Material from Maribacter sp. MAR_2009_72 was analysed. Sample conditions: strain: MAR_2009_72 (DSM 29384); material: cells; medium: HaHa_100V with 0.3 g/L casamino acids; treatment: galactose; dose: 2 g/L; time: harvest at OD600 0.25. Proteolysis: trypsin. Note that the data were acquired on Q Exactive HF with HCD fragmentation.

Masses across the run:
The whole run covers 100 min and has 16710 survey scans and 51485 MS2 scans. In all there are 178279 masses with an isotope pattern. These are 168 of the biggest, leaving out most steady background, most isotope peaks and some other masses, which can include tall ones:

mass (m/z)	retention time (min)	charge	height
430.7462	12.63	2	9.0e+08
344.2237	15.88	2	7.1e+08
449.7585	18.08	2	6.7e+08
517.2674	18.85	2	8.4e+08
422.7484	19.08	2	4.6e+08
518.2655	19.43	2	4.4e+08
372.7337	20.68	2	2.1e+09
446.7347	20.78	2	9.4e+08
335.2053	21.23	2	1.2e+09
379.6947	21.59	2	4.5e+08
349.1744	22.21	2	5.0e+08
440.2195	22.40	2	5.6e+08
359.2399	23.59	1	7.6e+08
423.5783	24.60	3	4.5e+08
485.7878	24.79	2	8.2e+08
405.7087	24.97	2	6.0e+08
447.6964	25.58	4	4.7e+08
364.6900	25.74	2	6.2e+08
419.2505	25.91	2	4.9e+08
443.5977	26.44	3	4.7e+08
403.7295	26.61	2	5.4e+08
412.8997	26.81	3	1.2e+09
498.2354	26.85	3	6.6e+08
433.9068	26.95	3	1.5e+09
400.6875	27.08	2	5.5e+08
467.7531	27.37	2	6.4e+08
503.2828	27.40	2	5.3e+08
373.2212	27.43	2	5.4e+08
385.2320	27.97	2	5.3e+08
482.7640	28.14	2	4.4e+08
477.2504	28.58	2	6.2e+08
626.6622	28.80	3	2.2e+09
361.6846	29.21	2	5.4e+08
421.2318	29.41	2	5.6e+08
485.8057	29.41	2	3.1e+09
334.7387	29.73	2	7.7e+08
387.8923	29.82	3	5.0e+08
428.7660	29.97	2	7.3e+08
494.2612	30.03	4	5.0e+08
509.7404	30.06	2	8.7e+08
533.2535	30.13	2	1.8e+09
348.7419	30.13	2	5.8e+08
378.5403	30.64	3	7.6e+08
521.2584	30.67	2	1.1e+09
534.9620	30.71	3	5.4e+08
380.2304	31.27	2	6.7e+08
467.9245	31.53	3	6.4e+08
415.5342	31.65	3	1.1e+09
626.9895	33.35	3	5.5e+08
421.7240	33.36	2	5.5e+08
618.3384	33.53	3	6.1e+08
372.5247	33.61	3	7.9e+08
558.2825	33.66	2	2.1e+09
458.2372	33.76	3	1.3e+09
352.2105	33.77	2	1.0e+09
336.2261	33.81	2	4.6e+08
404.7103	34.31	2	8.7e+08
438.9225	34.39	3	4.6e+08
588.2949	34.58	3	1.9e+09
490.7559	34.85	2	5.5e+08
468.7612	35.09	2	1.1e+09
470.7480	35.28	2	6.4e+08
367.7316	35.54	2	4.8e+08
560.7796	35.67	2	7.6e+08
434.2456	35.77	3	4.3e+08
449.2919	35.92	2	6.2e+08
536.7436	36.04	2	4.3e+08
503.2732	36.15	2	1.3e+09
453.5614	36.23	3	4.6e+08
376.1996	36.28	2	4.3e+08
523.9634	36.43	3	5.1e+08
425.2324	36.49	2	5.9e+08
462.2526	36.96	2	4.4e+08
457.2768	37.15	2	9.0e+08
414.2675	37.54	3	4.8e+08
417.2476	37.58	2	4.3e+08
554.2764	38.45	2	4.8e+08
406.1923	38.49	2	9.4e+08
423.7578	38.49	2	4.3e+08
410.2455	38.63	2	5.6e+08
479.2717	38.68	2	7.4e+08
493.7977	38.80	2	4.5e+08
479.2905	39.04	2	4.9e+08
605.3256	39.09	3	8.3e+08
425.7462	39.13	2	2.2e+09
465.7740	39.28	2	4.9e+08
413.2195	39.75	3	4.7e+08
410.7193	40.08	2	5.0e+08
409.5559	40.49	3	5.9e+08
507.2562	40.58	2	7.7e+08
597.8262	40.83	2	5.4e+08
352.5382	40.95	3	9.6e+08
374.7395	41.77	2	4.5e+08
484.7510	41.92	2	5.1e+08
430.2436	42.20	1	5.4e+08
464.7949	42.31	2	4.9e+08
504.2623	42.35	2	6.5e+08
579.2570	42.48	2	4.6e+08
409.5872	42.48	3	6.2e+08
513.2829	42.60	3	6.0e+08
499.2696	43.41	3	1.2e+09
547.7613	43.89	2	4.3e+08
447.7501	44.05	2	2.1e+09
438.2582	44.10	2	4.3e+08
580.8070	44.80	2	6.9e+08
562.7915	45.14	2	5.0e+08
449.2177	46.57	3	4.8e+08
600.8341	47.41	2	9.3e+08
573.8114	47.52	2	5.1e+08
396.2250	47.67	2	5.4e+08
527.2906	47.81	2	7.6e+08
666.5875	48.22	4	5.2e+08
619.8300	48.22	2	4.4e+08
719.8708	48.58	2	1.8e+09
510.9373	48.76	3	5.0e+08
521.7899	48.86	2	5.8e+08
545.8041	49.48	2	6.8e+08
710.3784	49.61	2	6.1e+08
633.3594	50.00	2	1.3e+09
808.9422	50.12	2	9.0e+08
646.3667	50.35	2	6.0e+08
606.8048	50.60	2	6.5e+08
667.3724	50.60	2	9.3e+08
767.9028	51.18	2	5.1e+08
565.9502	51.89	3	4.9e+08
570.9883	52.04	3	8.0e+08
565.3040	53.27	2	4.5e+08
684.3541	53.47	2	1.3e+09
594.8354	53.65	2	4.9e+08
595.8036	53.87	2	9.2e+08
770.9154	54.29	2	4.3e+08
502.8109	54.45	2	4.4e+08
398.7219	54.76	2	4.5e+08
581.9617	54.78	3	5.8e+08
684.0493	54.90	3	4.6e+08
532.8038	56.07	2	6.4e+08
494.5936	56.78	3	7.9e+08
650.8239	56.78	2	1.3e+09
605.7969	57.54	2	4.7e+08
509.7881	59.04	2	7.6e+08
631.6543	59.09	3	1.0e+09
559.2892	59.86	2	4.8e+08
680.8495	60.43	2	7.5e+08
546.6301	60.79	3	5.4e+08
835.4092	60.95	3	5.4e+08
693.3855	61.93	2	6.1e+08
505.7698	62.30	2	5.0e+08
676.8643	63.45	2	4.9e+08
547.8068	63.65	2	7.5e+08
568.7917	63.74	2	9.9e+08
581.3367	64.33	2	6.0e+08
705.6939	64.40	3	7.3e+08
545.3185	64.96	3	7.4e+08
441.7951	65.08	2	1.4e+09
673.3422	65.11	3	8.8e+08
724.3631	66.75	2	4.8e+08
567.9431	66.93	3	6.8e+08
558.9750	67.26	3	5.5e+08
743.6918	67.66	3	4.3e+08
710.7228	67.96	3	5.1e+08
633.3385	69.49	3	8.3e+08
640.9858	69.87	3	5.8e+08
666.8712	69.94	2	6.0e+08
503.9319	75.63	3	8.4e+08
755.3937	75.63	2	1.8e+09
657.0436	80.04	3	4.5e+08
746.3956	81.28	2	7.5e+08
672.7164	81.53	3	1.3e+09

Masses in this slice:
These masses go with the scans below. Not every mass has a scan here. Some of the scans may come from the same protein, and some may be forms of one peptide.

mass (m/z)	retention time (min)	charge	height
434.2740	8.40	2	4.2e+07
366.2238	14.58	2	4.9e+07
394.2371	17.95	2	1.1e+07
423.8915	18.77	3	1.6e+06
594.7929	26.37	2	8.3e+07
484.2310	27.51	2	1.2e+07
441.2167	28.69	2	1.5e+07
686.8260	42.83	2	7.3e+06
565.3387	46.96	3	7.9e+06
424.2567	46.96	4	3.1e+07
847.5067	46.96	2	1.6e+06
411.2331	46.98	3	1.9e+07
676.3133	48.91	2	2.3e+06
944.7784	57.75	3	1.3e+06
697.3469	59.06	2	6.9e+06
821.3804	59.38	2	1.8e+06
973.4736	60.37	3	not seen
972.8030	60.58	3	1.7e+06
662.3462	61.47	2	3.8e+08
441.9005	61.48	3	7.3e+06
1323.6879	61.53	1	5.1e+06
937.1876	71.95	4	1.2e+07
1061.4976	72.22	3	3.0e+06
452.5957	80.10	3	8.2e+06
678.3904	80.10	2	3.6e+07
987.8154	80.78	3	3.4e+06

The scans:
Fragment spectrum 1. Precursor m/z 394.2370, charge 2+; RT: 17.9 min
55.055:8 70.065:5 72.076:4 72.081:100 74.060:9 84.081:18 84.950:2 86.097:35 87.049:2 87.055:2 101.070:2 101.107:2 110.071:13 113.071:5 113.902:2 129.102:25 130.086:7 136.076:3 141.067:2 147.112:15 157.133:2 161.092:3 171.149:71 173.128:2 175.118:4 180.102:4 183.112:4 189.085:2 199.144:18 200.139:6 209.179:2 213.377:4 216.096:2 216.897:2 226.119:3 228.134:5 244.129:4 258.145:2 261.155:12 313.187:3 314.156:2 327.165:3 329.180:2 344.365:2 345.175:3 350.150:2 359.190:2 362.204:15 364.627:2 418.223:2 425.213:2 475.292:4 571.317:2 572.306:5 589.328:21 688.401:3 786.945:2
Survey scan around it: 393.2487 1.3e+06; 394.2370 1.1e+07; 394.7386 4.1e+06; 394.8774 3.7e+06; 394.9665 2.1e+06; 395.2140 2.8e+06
Peptide call: VVNLTNK (near certain, 99%)
Fragment matches: y1 +K 147.112 | y2 +N 261.155 | y3 +T 362.204 | y4 +L 475.292 | y5 +N 589.328 | y6 +V 688.401 | b2 +VV 199.144 | b3 +N 313.187 | y1-H2O 129.102 | y1-NH3 130.086 | y2-NH3 244.129 | y3-NH3 345.175 | y5-H2O 571.317 | y5-NH3 572.306 | a2 171.149 | internal NL-CO 200.139 | internal TN 216.096 | internal NL 228.134 | internal NLT 329.180 | immonium V 72.081 | immonium T 74.060 | immonium K-NH3 84.081 | immonium L/I 86.097 | immonium N 87.055 | immonium K 101.107

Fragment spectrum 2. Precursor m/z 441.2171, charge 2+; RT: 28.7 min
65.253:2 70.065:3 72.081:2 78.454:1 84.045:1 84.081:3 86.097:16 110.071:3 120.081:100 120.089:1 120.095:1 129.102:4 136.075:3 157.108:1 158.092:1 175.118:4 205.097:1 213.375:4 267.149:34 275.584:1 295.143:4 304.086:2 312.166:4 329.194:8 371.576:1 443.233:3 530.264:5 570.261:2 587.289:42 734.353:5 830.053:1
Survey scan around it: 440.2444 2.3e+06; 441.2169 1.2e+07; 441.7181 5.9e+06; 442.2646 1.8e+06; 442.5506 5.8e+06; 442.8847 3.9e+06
Peptide call: FFGSNPGR (near certain, 99%)
From: Uncharacterized protein (CJ263_08585, A0A223V612, Maribacter cobaltidurans)
Fragment matches: y1 +R 175.118 | y3 +PG 329.194 | y4 +N 443.233 | y5 +S 530.264 | y6 +G 587.289 | y7 +F 734.353 | b2 +FF 295.143 | y1-H2O 157.108 | y1-NH3 158.092 | y3-NH3 312.166 | y6-NH3 570.261 | a2 267.149 | internal FG 205.097 | immonium P 70.065 | immonium F 120.081

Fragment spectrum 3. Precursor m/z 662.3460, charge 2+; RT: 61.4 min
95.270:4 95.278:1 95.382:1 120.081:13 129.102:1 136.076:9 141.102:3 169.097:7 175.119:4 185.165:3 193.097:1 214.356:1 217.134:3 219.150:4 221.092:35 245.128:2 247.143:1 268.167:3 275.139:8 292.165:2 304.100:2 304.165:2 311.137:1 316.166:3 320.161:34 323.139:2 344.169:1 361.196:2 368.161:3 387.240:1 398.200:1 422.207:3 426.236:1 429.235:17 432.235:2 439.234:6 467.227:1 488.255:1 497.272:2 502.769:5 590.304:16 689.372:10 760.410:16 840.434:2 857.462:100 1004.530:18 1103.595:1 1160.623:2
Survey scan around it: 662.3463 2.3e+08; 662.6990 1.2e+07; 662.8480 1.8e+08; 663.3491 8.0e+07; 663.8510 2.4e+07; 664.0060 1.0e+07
Peptide call: YGVFPAVSAAWR (near certain, 99%)
Fragment matches: y1 +R 175.119 | y2 +W 361.196 | y3 +A 432.235 | y5 +SA 590.304 | y6 +V 689.372 | y7 +A 760.410 | y8 +P 857.462 | y8^2 429.235 | y9 +F 1004.530 | y9^2 502.769 | y10 +V 1103.595 | y11 +G 1160.623 | b2 +YG 221.092 | b3 +V 320.161 | b4 +F 467.227 | y2-NH3 344.169 | y8-NH3 840.434 | a2 193.097 | a3 292.165 | a4 439.234 | internal PA-CO 141.102 | internal PA 169.097 | internal FP-CO 217.134 | internal VF-CO 219.150 | internal FP 245.128 | internal VF 247.143 | internal PAV 268.167 | internal GVF 304.165 | internal FPA 316.166 | internal PAVSA 426.236 | internal PAVSAA 497.272 | immonium F 120.081 | immonium Y 136.076

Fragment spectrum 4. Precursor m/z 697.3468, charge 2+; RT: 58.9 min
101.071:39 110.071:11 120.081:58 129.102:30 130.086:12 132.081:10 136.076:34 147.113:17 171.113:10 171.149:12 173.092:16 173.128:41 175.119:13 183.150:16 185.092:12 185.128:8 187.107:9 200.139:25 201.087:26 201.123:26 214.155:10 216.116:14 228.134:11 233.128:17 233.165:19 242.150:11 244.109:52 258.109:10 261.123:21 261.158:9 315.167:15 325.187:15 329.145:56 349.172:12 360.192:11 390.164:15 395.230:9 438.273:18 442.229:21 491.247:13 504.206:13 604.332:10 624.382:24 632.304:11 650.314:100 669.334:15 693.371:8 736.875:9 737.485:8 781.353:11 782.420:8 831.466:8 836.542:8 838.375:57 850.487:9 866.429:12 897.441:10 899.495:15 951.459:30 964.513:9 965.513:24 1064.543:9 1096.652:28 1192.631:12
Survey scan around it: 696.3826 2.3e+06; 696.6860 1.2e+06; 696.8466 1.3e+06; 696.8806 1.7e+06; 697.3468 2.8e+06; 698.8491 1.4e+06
Peptide call: AEQLLGMPGFSDK at M+1 (near certain, 99%)
Fragment matches: y1 +K 147.113 | y3 +SD 349.172 | y6 +PGF 650.314 | y7 +M 781.353 | y8 +G 838.375 | y9 +L 951.459 | y10 +L 1064.543 | b2 +AE 201.087 | b3 +Q 329.145 | b4 +L 442.229 | b9 897.441 | y1-H2O 129.102 | y1-NH3 130.086 | y6-H2O 632.304 | a2 173.092 | internal PGFSD 504.206 | immonium Q 101.071 | immonium F 120.081

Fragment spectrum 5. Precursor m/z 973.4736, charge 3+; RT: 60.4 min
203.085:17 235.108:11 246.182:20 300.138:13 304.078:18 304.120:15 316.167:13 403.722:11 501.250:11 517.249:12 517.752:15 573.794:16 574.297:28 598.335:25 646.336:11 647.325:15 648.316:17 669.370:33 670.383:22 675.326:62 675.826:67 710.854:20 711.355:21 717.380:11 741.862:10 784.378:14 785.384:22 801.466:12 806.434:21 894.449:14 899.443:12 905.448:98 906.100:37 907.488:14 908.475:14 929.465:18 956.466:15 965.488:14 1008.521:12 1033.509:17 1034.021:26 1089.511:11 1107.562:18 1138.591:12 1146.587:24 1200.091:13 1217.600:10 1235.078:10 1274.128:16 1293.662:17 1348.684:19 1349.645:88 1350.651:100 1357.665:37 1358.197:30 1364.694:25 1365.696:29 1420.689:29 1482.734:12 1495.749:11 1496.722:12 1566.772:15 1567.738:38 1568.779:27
Peptide call: MAPAFN[+0.9840]AFHTFLFAPDETTHAGGTHVK at M+2 (toss-up, 45%); else MAPAFNAFHTFLFAPDETTHAGGTHVK at M+3 (toss-up, 40%)
Deamidation and a 13C precursor both add about 1 Da.
Fragment matches for the first candidate: y2 +VK 246.182 | y6 598.335 | y7 +A 669.370 | y8 +H 806.434 | y8^2 403.722 | y9 +T 907.488 | y10 +T 1008.521 | y14 1420.689 | y14^2 710.854 | y19^2 1033.509 | y22^2 +N[+0.9840]AF 1200.091 | y25^2 +PAF 1357.665 | b2 +MA 203.085 | b3 +P 300.138 | b10 1089.511 | b12 +FL 1349.645 | b12^2 675.326 | b13 +F 1496.722 | b14 +A 1567.738 | b14^2 784.378 | y17-H2O^2 905.448 | y18-NH3^2 956.466 | y25-H2O^2 1348.684 | internal PAF 316.167 | b12^2+i 675.826 | y14^2+i 711.355 | b12+i 1350.651

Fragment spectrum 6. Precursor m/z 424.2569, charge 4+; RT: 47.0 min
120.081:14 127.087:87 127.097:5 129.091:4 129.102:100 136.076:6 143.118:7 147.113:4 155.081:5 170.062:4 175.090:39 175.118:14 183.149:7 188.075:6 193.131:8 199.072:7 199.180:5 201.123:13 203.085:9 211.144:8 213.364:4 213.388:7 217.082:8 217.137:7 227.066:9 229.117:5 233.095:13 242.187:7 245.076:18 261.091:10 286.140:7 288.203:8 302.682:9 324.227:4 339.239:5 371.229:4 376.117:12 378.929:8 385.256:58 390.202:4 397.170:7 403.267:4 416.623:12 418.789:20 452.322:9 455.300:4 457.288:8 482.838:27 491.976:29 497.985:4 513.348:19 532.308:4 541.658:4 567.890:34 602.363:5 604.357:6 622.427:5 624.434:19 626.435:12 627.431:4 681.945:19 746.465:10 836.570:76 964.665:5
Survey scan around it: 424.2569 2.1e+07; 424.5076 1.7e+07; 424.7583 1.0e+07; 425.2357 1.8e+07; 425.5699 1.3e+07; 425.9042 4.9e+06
Peptide call: AMEDIGIKPIIKPIR (near certain, 99%)
From: Peptidase T (pepT, A0ABY0UM19, Maribacter dokdonensis)
Fragment matches: y1 +R 175.118 | y2 +I 288.203 | y3 +P 385.256 | y3^2 193.131 | y4 +K 513.348 | y5 +I 626.435 | y7 +PI 836.570 | y7^2 418.789 | y8 +K 964.665 | y8^2 482.838 | y10^2 +GI 567.890 | y10^3 378.929 | y11^2 +I 624.434 | y11^3 416.623 | y12^2 +D 681.945 | y13^2 +E 746.465 | y13^3 497.985 | y14^3 +M 541.658 | b2 +AM 203.085 | a2 175.090 | internal PI-CO 183.149 | internal DI-CO 201.123 | internal PI 211.144 | internal ED-CO 217.082 | internal ED-H2O 227.066 | internal DI 229.117 | internal ME-CO 233.095 | internal IK 242.187 | internal ED 245.076 | internal ME 261.091 | internal DIG 286.140 | internal PII 324.227 | internal IKP 339.239 | internal MED 376.117 | internal IKPI 452.322

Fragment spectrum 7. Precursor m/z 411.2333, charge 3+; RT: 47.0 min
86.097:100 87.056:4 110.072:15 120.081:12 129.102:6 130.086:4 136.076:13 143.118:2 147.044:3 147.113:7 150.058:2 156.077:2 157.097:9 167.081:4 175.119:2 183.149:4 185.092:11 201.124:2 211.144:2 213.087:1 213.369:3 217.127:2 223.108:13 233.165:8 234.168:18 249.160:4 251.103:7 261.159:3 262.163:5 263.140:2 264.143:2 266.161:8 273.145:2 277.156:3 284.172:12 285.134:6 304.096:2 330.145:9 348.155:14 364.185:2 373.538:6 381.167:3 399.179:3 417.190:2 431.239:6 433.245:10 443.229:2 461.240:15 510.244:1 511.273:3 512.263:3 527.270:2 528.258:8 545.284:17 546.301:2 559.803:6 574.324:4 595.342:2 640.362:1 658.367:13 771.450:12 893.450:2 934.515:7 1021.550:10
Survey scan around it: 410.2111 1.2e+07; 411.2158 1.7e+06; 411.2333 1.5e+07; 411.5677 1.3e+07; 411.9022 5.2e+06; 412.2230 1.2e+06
Peptide call: LPSYLINFHK (near certain, 99%)
Fragment matches: y1 +K 147.113 | y2 +H 284.172 | y3 +F 431.239 | y4 +N 545.284 | y4^2 273.145 | y5 +I 658.367 | y6 +L 771.450 | y7 +Y 934.515 | y8 +S 1021.550 | y8^2 511.273 | y9^2 +P 559.803 | y9^3 373.538 | b2 +LP 211.144 | b4 +SY 461.240 | b5 +L 574.324 | y1-H2O 129.102 | y1-NH3 130.086 | y2-H2O 266.161 | y4-H2O 527.270 | y4-NH3 528.258 | b4-H2O 443.229 | a2 183.149 | a4 433.245 | internal PS-CO 157.097 | internal PS-H2O 167.081 | internal PS 185.092 | internal SY-CO 223.108 | internal YL-CO 249.160 | internal SY 251.103 | internal YL 277.156 | internal FH 285.134 | internal PSY-H2O 330.145 | internal PSY 348.155 | internal SYL 364.185 | internal NFH 399.179 | internal INFH 512.263 | immonium L/I 86.097 | immonium N 87.056 | immonium H 110.072 | immonium F 120.081 | immonium Y 136.076

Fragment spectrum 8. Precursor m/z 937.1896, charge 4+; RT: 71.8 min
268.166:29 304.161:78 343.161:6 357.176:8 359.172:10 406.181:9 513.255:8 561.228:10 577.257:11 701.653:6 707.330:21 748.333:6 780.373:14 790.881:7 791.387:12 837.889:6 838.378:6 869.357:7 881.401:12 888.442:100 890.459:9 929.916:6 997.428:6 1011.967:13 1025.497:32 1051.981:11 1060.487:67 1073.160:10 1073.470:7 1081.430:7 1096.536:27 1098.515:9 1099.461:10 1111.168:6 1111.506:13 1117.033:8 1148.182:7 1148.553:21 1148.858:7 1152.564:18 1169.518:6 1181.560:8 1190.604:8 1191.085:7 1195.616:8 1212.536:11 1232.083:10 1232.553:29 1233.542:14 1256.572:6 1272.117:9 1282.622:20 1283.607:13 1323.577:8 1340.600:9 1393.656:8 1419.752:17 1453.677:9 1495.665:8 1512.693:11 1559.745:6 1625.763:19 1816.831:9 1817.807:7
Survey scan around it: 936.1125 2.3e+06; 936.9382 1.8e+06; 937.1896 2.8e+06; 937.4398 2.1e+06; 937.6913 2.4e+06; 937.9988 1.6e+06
Peptide call: ATLQDGEWMHITELPFNSDNYSVAHPTLSADER at M+1 (near certain, 99%)
Fragment matches: y2 +ER 304.161 | y5 +SAD 577.257 | y7 +TL 791.387 | y8 +P 888.442 | y9 +H 1025.497 | y9^2 513.255 | y10 +A 1096.536 | y11 +V 1195.616 | y12 +S 1282.622 | y14 +NY 1559.745 | y14^2 780.373 | y15^2 +D 837.889 | y16^2 +S 881.401 | y18^2 +FN 1011.967 | y19^2 +P 1060.487 | y19^3 707.330 | y20^2 +L 1117.033 | y21^2 +E 1181.560 | y22^2 +T 1232.083 | y29^3 1111.168 | b10 1169.518 | b13 +ITE 1512.693 | b14 +L 1625.763 | y17-NH3^2 929.916 | y19-NH3^2 1051.981 | b3-H2O 268.166 | b13-NH3 1495.665 | b13-NH3^2 748.333 | internal LQD 357.176 | internal PFN 359.172 | internal PFNSD 561.228 | y29^3+i 1111.506

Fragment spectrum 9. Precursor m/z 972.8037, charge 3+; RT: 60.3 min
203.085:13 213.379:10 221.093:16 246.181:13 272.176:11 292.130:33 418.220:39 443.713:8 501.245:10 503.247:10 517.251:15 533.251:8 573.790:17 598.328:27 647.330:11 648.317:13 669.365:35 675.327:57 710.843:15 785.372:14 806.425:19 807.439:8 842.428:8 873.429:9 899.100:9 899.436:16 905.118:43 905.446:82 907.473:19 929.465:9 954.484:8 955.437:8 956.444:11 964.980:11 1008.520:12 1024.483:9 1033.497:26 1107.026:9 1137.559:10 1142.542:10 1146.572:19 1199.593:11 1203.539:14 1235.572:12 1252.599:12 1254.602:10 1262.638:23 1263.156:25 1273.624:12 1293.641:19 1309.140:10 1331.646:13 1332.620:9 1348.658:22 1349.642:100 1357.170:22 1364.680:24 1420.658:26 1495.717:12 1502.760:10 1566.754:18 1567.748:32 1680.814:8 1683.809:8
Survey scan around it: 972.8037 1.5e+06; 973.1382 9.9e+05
Peptide call: MAPAFNAFHTFLFAPDETTHAGGTHVK at M+1 (near certain, 99%)
Fragment matches: y2 +VK 246.181 | y6 598.328 | y7 +A 669.365 | y8 +H 806.425 | y9 +T 907.473 | y10 +T 1008.520 | y11 +E 1137.559 | y12 +D 1252.599 | y13 +P 1349.642 | y13^2 675.327 | y14 +A 1420.658 | y14^2 710.843 | y15 +F 1567.748 | y16 +L 1680.814 | y18^2 +TF 964.980 | y19^2 +H 1033.497 | y20^2 +F 1107.026 | y21^2 +A 1142.542 | y22^2 +N 1199.593 | y25^2 +PAF 1357.170 | b2 +MA 203.085 | b11 1235.572 | b12 +L 1348.658 | b13 +F 1495.717 | b14 +A 1566.754 | y13-NH3 1332.620 | y17-H2O^2 905.446 | y19-H2O^2 1024.483 | b12-NH3 1331.646 | internal PAFNA 501.245 | internal FHTF 533.251 | internal PAFNAF 648.317

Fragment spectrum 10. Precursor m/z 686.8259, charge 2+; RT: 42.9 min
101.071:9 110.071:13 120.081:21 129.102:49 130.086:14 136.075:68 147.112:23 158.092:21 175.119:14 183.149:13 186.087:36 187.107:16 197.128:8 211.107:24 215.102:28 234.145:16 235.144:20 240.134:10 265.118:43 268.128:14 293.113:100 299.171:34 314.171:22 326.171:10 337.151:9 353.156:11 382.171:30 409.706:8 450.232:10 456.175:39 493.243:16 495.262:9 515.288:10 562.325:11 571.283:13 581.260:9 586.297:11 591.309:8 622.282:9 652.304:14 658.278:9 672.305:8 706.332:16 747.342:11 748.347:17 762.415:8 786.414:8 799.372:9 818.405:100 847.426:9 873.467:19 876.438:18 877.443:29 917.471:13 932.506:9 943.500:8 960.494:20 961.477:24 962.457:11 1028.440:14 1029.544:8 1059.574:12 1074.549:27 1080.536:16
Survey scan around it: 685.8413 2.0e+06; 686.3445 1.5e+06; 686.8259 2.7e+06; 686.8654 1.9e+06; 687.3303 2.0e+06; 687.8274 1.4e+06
Peptide call: YEYVPVESMQK (near certain, 99%)
From: Peptidase T (pepT, A0ABY0UM19, Maribacter dokdonensis)
Fragment matches: y1 +K 147.112 | y4 +SMQ 493.243 | y5 +E 622.282 | y7 +PV 818.405 | y7^2 409.706 | y8 +V 917.471 | y9 +Y 1080.536 | b2 +YE 293.113 | b3 +Y 456.175 | y1-H2O 129.102 | y1-NH3 130.086 | y8-H2O^2 450.232 | a2 265.118 | internal PVE 326.171 | internal PVESMQ 672.305 | immonium Q 101.071 | immonium Y 136.075

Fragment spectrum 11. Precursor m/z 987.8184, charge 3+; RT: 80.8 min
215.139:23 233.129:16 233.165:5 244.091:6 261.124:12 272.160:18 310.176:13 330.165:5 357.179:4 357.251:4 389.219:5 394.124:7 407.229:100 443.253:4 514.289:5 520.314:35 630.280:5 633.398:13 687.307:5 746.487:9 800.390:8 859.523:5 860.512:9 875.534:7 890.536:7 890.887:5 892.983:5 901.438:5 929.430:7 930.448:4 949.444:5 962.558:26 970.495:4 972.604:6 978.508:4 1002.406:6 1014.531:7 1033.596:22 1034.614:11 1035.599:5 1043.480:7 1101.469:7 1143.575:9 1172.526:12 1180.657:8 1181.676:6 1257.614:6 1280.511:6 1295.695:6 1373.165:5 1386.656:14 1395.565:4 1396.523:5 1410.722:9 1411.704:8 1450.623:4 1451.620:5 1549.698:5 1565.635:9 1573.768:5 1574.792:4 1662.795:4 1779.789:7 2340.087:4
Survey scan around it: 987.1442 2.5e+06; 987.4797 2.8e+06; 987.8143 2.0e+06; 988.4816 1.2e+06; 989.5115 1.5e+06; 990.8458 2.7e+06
Peptide call: TIGLDYTHIENEYDDFASEILLPYK at M+2 (near certain, 99%)
Fragment matches: y2 +YK 310.176 | y3 +P 407.229 | y4 +L 520.314 | y5 +L 633.398 | y6 +I 746.487 | y7 +E 875.534 | y8 +S 962.558 | y9 +A 1033.596 | y10 +F 1180.657 | y11 +D 1295.695 | y12 +D 1410.722 | y13 +Y 1573.768 | y23^2 1373.165 | b2 +TI 215.139 | b3 +G 272.160 | b8 901.438 | b9 +I 1014.531 | b10 +E 1143.575 | b11 +N 1257.614 | b12 +E 1386.656 | b13 +Y 1549.698 | b15 +DD 1779.789 | y3-H2O 389.219 | internal PY-CO 233.129 | internal EN 244.091 | internal PY 261.124 | internal SEI 330.165 | internal IEN 357.179 | internal YDD 394.124 | internal SEIL 443.253

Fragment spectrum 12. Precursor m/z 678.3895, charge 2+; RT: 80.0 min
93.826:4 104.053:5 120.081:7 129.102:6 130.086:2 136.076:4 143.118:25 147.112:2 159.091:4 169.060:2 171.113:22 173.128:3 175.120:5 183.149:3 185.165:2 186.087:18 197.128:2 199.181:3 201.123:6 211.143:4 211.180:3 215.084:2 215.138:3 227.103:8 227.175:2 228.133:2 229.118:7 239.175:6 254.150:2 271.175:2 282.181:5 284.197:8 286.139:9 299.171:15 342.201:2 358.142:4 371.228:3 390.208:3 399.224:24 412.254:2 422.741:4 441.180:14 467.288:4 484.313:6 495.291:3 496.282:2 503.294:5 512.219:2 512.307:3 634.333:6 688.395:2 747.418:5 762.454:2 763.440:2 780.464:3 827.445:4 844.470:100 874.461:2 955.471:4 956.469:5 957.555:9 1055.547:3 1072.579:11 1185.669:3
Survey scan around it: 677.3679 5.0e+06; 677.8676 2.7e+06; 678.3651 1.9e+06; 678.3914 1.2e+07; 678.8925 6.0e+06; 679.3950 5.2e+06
Peptide call: GILDIPLMLTNR (near certain, 99%)
Fragment matches: y1 +R 175.120 | y3 +TN 390.208 | y4 +L 503.294 | y5 +M 634.333 | y6 +L 747.418 | y7 +P 844.470 | y7^2 422.741 | y8 +I 957.555 | y9 +D 1072.579 | y10 +L 1185.669 | b2 +GI 171.113 | b3 +L 284.197 | b4 +D 399.224 | b5 +I 512.307 | y7-NH3 827.445 | y9-NH3 1055.547 | a2 143.118 | a4 371.228 | a5 484.313 | internal IP-CO 183.149 | internal LT-H2O 197.128 | internal IL-CO 199.181 | internal LD-CO 201.123 | internal IP 211.143 | internal LT 215.138 | internal IL 227.175 | internal LD 229.118 | internal ILD 342.201 | immonium M 104.053

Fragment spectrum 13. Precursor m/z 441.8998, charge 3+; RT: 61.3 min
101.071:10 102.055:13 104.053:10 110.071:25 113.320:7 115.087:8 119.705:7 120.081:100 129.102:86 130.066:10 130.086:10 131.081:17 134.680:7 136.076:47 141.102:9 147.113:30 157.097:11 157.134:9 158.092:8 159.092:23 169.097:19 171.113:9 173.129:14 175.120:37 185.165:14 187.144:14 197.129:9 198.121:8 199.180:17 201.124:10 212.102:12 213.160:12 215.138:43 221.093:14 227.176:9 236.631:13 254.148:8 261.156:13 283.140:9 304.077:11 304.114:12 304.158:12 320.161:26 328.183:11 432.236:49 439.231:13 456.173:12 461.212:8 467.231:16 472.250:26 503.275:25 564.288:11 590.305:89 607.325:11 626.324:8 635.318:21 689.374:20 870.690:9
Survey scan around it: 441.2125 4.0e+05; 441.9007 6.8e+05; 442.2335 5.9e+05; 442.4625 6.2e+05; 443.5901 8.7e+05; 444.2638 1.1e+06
The same neutral mass as scan 3, in a different charge state and at about the same time. Recurring here: scan 3's b2, b3, b4, y1, y3, y5 and y6.
Peptide call: YGVFPAVSAAWR (near certain, 99%)
Fragment matches: y1 +R 175.120 | y3 +AW 432.236 | y4 +A 503.275 | y5 +S 590.305 | y6 +V 689.374 | b2 +YG 221.093 | b3 +V 320.161 | b4 +F 467.231 | b5 +P 564.288 | b6 +A 635.318 | y1-NH3 158.092 | a6 607.325 | internal GV-CO 129.102 | internal PA-CO 141.102 | internal GV 157.097 | internal PA 169.097 | internal AV 171.113 | immonium F 120.081 | immonium Y 136.076 | immonium W 159.092

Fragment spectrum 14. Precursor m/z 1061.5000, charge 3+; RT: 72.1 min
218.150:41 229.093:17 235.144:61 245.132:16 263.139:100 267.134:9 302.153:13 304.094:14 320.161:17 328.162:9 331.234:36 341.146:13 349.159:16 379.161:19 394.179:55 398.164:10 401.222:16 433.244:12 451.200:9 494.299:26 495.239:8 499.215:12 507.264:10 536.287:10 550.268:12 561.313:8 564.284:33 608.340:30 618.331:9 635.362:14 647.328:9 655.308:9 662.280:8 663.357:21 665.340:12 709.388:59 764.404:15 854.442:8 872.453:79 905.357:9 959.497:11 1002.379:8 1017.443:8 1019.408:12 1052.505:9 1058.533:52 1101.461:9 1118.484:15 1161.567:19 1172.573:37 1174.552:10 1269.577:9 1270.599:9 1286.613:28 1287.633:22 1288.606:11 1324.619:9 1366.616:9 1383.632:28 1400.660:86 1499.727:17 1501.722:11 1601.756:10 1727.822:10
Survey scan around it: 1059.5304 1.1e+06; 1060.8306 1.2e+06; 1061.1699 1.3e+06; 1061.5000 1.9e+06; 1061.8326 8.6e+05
Peptide call: YVMLGVTGPNEYENNVNNNWYTNYLAK at M+2 (near certain, 98%)
From: Maltose phosphorylase (SAMN05192545_3844, A0ABY0V035, Maribacter dokdonensis)
Fragment matches: y2 +AK 218.150 | y3 +L 331.234 | y4 +Y 494.299 | y5 +N 608.340 | y6 +T 709.388 | y7 +Y 872.453 | y8 +W 1058.533 | y9 +N 1172.573 | y10 +N 1286.613 | y11 +N 1400.660 | y12 +V 1499.727 | y14 +NN 1727.822 | b2 +YV 263.139 | b3 +M 394.179 | b4 +L 507.264 | b5 +G 564.284 | b6 +V 663.357 | b7 +T 764.404 | b11 1161.567 | b12 +Y 1324.619 | y7-H2O 854.442 | y11-NH3 1383.632 | b2-H2O 245.132 | a2 235.144 | a5 536.287 | a6 635.362 | internal NN 229.093 | internal MLG 302.153 | internal NNV 328.162 | internal PNE 341.146 | internal YTN 379.161 | internal GPNE 398.164 | internal VMLG 401.222 | internal WYT 451.200

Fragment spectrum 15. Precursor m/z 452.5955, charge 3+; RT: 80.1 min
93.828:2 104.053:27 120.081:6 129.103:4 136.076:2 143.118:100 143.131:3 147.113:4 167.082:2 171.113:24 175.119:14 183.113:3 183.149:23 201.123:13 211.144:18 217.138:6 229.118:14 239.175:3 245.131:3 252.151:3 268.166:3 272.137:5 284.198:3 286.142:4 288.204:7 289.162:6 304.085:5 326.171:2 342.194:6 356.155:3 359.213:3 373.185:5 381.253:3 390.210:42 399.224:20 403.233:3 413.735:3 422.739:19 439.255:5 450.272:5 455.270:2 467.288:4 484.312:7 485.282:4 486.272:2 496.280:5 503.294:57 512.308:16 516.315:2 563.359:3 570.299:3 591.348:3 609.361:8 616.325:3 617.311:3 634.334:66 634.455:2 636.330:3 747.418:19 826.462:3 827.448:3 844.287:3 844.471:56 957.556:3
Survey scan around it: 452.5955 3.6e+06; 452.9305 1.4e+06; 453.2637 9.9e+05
The same neutral mass as scan 12, in a different charge state and at about the same time. Shared peaks include scan 12's y1, y3, y4, y5, y6, y7, y7^2 and y8.
Peptide call: GILDIPLMLTNR (near certain, 99%)
Fragment matches: y1 +R 175.119 | y2 +N 289.162 | y3 +T 390.210 | y4 +L 503.294 | y4^2 252.151 | y5 +M 634.334 | y6 +L 747.418 | y7 +P 844.471 | y7^2 422.739 | y8 +I 957.556 | b2 +GI 171.113 | b3 +L 284.198 | b4 +D 399.224 | b5 +I 512.308 | b6 +P 609.361 | y2-NH3 272.137 | y3-NH3 373.185 | y4-H2O 485.282 | y4-NH3 486.272 | y5-H2O 616.325 | y5-NH3 617.311 | y7-H2O 826.462 | y7-NH3 827.448 | y7-H2O^2 413.735 | b6-H2O 591.348 | a2 143.118 | a5 484.312 | internal IP-CO 183.149 | internal LD-CO 201.123 | internal IP 211.144 | internal LM-CO 217.138 | internal LD 229.118 | internal LM 245.131 | internal DIP 326.171 | internal LDIP 439.255 | internal IPLM 455.270 | immonium M 104.053

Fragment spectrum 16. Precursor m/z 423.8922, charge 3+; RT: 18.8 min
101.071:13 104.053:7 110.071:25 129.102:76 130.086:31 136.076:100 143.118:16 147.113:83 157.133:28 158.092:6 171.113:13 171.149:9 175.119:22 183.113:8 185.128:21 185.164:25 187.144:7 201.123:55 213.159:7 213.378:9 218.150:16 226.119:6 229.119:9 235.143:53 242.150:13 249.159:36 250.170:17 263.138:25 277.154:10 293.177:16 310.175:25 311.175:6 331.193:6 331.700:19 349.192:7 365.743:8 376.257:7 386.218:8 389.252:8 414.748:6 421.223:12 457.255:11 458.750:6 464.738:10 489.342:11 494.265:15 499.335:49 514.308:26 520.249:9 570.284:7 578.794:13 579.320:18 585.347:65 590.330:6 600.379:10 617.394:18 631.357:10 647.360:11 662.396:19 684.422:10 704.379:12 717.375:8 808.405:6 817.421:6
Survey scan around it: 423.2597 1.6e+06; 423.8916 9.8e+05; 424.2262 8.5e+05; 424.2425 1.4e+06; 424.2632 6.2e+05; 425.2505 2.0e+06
Peptide call: IVESHNGAIMAK (near certain, 99%)
Fragment matches: y1 +K 147.113 | y2 +A 218.150 | y3 +M 349.192 | y6 +GAI 590.330 | y7 +N 704.379 | y8^2 +H 421.223 | y9^2 +S 464.738 | y11^2 +VE 578.794 | b2 +IV 213.159 | b8 808.405 | y1-H2O 129.102 | y1-NH3 130.086 | y2-NH3 201.123 | y10-H2O^2 520.249 | y11-NH3^2 570.284 | a2 185.164 | internal GAI 242.150 | immonium M 104.053 | immonium H 110.071

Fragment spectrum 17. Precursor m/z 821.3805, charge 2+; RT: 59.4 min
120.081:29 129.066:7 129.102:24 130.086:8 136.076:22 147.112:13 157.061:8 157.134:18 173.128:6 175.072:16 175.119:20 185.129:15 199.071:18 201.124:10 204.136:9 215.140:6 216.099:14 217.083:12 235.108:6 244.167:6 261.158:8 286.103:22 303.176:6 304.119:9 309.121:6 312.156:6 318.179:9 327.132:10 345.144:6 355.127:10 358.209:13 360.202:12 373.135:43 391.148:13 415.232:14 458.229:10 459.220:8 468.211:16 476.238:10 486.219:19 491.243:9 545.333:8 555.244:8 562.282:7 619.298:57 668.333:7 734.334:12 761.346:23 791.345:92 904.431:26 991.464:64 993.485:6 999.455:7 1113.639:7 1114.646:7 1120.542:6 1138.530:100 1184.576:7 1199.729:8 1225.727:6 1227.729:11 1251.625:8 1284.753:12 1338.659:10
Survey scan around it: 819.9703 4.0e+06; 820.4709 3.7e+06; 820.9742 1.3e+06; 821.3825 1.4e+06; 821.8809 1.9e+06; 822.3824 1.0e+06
Peptide call: SSESIFSIGN[+0.9840]GAMGQR (very likely, 85%); else SSESLFSIGN[+0.9840]GAMGQR (long shot, 15%)
The I/L forms fit the peaks equally well.
From: Maltose phosphorylase (SAMN05192545_3844, A0ABY0V035, Maribacter dokdonensis)
Fragment matches for the first candidate: y1 +R 175.119 | y2 +Q 303.176 | y3 +G 360.202 | y4 +M 491.243 | y5 +A 562.282 | y6 +G 619.298 | y7 +N[+0.9840] 734.334 | y8 +G 791.345 | y9 +I 904.431 | y10 +S 991.464 | y11 +F 1138.530 | y12 +I 1251.625 | y13 +S 1338.659 | b2 +SS 175.072 | b3 +E 304.119 | b4 +S 391.148 | y11-H2O 1120.542 | b2-H2O 157.061 | b3-H2O 286.103 | b4-H2O 373.135 | b5-H2O 486.219 | internal GA 129.066 | internal SI-CO 173.128 | internal SE-H2O 199.071 | internal SI 201.124 | internal SE 217.083 | internal FS 235.108 | immonium F 120.081

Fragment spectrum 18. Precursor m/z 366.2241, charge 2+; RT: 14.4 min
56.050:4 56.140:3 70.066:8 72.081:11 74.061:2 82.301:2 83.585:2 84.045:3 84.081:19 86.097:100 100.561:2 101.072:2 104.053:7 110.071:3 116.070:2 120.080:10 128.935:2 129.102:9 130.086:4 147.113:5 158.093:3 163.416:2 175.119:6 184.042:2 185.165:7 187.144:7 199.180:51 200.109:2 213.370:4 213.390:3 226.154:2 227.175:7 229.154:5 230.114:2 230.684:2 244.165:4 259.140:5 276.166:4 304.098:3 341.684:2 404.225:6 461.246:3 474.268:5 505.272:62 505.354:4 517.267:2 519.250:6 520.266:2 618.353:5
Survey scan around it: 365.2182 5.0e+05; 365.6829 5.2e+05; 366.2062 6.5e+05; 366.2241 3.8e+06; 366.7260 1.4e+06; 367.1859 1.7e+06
Peptide call: no reliable match

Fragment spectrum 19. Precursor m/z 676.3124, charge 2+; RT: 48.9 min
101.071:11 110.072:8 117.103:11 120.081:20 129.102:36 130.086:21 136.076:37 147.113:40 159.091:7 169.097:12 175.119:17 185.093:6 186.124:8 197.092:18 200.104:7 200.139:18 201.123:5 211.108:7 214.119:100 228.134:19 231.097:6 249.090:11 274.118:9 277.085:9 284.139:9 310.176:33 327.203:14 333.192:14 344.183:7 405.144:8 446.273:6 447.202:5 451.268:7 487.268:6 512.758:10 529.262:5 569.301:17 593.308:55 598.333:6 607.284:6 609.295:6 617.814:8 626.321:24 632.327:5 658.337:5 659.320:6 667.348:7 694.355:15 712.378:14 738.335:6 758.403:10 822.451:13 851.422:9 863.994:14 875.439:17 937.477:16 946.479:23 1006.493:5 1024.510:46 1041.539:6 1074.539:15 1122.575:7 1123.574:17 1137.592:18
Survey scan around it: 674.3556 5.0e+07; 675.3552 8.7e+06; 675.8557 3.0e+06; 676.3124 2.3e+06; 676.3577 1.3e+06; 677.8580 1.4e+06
Peptide call: M[+15.9949]EQAYNFYLR at M+1 (near certain, 99%)
From: Maltose phosphorylase (SAMN05192545_3844, A0ABY0V035, Maribacter dokdonensis)
Fragment matches: y1 +R 175.119 | y3 +YL 451.268 | y4 +F 598.333 | y5 +N 712.378 | y6 +Y 875.439 | y7 +A 946.479 | y8 +Q 1074.539 | b2 +M[+15.9949]E 277.085 | b3 +Q 405.144 | y8-NH3^2 529.262 | a2 249.090 | immonium Q 101.071 | immonium F 120.081 | immonium Y 136.076

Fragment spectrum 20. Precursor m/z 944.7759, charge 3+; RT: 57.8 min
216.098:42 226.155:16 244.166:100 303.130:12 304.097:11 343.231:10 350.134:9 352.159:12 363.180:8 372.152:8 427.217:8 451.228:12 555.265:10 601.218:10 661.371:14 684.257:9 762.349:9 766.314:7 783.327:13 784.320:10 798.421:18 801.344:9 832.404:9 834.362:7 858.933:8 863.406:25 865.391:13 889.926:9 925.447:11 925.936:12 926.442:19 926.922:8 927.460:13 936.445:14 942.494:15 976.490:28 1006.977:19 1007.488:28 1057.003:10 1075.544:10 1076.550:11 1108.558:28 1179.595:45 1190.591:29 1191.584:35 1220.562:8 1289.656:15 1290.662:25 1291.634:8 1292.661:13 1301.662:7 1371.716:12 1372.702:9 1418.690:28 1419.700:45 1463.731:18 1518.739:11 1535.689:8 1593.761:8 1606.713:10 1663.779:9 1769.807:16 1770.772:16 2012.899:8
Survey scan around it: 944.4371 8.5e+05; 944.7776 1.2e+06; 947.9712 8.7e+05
Peptide call: TNSSNNTVYADAEGNIAYFHGNFVPK at M+2 (very likely, 85%); else TNSSNN[+0.9840]TVYADAEGNIAYFHGNFVPK at M+1 (long shot, 5%); else TNSSN[+0.9840]NTVYADAEGNIAYFHGNFVPK at M+1 (long shot, 5%)
Deamidation and a 13C precursor both add about 1 Da.
From: Acylase (CJ263_10285, A0A223V5J2, Maribacter cobaltidurans)
Fragment matches for the first candidate: y2 +PK 244.166 | y3 +V 343.231 | y6 +GNF 661.371 | y7 +H 798.421 | y9 +YF 1108.558 | y10 +A 1179.595 | y11 +I 1292.661 | y13 +GN 1463.731 | y15^2 +AE 832.404 | y16^2 +D 889.926 | y17^2 +A 925.447 | y18^2 +Y 1006.977 | b2 +TN 216.098 | b3 +S 303.130 | y2-H2O 226.155 | b4-H2O 372.152 | b6-NH3 601.218 | b8-NH3 801.344 | internal YAD 350.134

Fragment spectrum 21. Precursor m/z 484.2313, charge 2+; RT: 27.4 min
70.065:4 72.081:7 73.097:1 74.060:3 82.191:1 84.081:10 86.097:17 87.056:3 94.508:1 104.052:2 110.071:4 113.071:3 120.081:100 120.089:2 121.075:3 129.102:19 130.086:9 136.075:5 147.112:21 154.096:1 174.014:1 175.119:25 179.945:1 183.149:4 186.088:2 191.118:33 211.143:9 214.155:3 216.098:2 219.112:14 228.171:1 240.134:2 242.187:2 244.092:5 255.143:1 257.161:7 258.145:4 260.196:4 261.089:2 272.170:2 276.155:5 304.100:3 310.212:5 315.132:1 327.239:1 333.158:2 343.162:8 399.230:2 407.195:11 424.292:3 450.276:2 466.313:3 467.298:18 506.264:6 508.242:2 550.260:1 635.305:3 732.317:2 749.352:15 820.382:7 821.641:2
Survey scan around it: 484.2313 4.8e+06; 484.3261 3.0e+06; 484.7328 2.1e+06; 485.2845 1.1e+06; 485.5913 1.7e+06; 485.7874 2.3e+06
Peptide call: FANEVMEK (near certain, 99%)
Fragment matches: y1 +K 147.112 | y2 +E 276.155 | y3 +M 407.195 | y4 +V 506.264 | y5 +E 635.305 | y6 +N 749.352 | y7 +A 820.382 | b2 +FA 219.112 | b3 +N 333.158 | y1-H2O 129.102 | y1-NH3 130.086 | y2-H2O 258.145 | y6-NH3 732.317 | a2 191.118 | internal AN 186.088 | internal NE-CO 216.098 | internal NE 244.092 | internal ME 261.089 | internal ANE 315.132 | internal NEV 343.162 | immonium V 72.081 | immonium K-NH3 84.081 | immonium N 87.056 | immonium M 104.052 | immonium F 120.081

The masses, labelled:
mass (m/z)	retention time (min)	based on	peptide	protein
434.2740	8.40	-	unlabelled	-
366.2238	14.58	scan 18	unlabelled	-
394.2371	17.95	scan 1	VVNLTNK	-
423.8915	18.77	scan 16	IVESHNGAIMAK	-
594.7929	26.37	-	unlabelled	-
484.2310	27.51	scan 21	FANEVMEK	-
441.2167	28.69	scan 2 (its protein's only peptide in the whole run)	FFGSNPGR	Uncharacterized protein (A0A223V612) (rests on one peptide)
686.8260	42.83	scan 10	YEYVPVESMQK	pepT
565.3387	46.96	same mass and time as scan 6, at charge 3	AMEDIGIKPIIKPIR	pepT
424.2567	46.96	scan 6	AMEDIGIKPIIKPIR	pepT
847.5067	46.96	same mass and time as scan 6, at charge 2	AMEDIGIKPIIKPIR	pepT
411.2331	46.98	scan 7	LPSYLINFHK	-
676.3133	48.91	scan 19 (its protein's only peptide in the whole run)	M[+15.9949]EQAYNFYLR at M+1	Maltose phosphorylase (A0ABY0V035) (rests on one peptide)
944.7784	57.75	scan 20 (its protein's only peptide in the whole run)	TNSSNNTVYADAEGNIAYFHGNFVPK at M+2	Acylase (A0A223V5J2) (rests on one peptide)
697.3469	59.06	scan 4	AEQLLGMPGFSDK at M+1	-
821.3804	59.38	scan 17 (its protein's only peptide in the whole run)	SSESIFSIGN[+0.9840]GAMGQR	Maltose phosphorylase (A0ABY0V035) (rests on one peptide)
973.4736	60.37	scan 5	MAPAFN[+0.9840]AFHTFLFAPDETTHAGGTHVK at M+2 (uncertain)	-
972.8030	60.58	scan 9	MAPAFNAFHTFLFAPDETTHAGGTHVK at M+1	-
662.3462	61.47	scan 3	YGVFPAVSAAWR	-
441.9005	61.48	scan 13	YGVFPAVSAAWR	-
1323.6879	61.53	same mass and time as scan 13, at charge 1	YGVFPAVSAAWR	-
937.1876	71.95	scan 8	ATLQDGEWMHITELPFNSDNYSVAHPTLSADER at M+1	-
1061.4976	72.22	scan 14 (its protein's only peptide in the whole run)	YVMLGVTGPNEYENNVNNNWYTNYLAK at M+2	Maltose phosphorylase (A0ABY0V035) (rests on one peptide)
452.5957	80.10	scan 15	GILDIPLMLTNR	-
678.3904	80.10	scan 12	GILDIPLMLTNR	-
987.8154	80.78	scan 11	TIGLDYTHIENEYDDFASEILLPYK at M+2	-

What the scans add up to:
- Scans 6 and 10: 2 peptides of Peptidase T (pepT, A0ABY0UM19, Maribacter dokdonensis). These scans cover residues 339-353 and 382-392 of its 407 residues.
- Scans 14, 17 and 19: 3 peptides of Maltose phosphorylase (SAMN05192545_3844, A0ABY0V035, Maribacter dokdonensis). These scans cover residues 25-40, 479-505 and 653-662 of its 767 residues.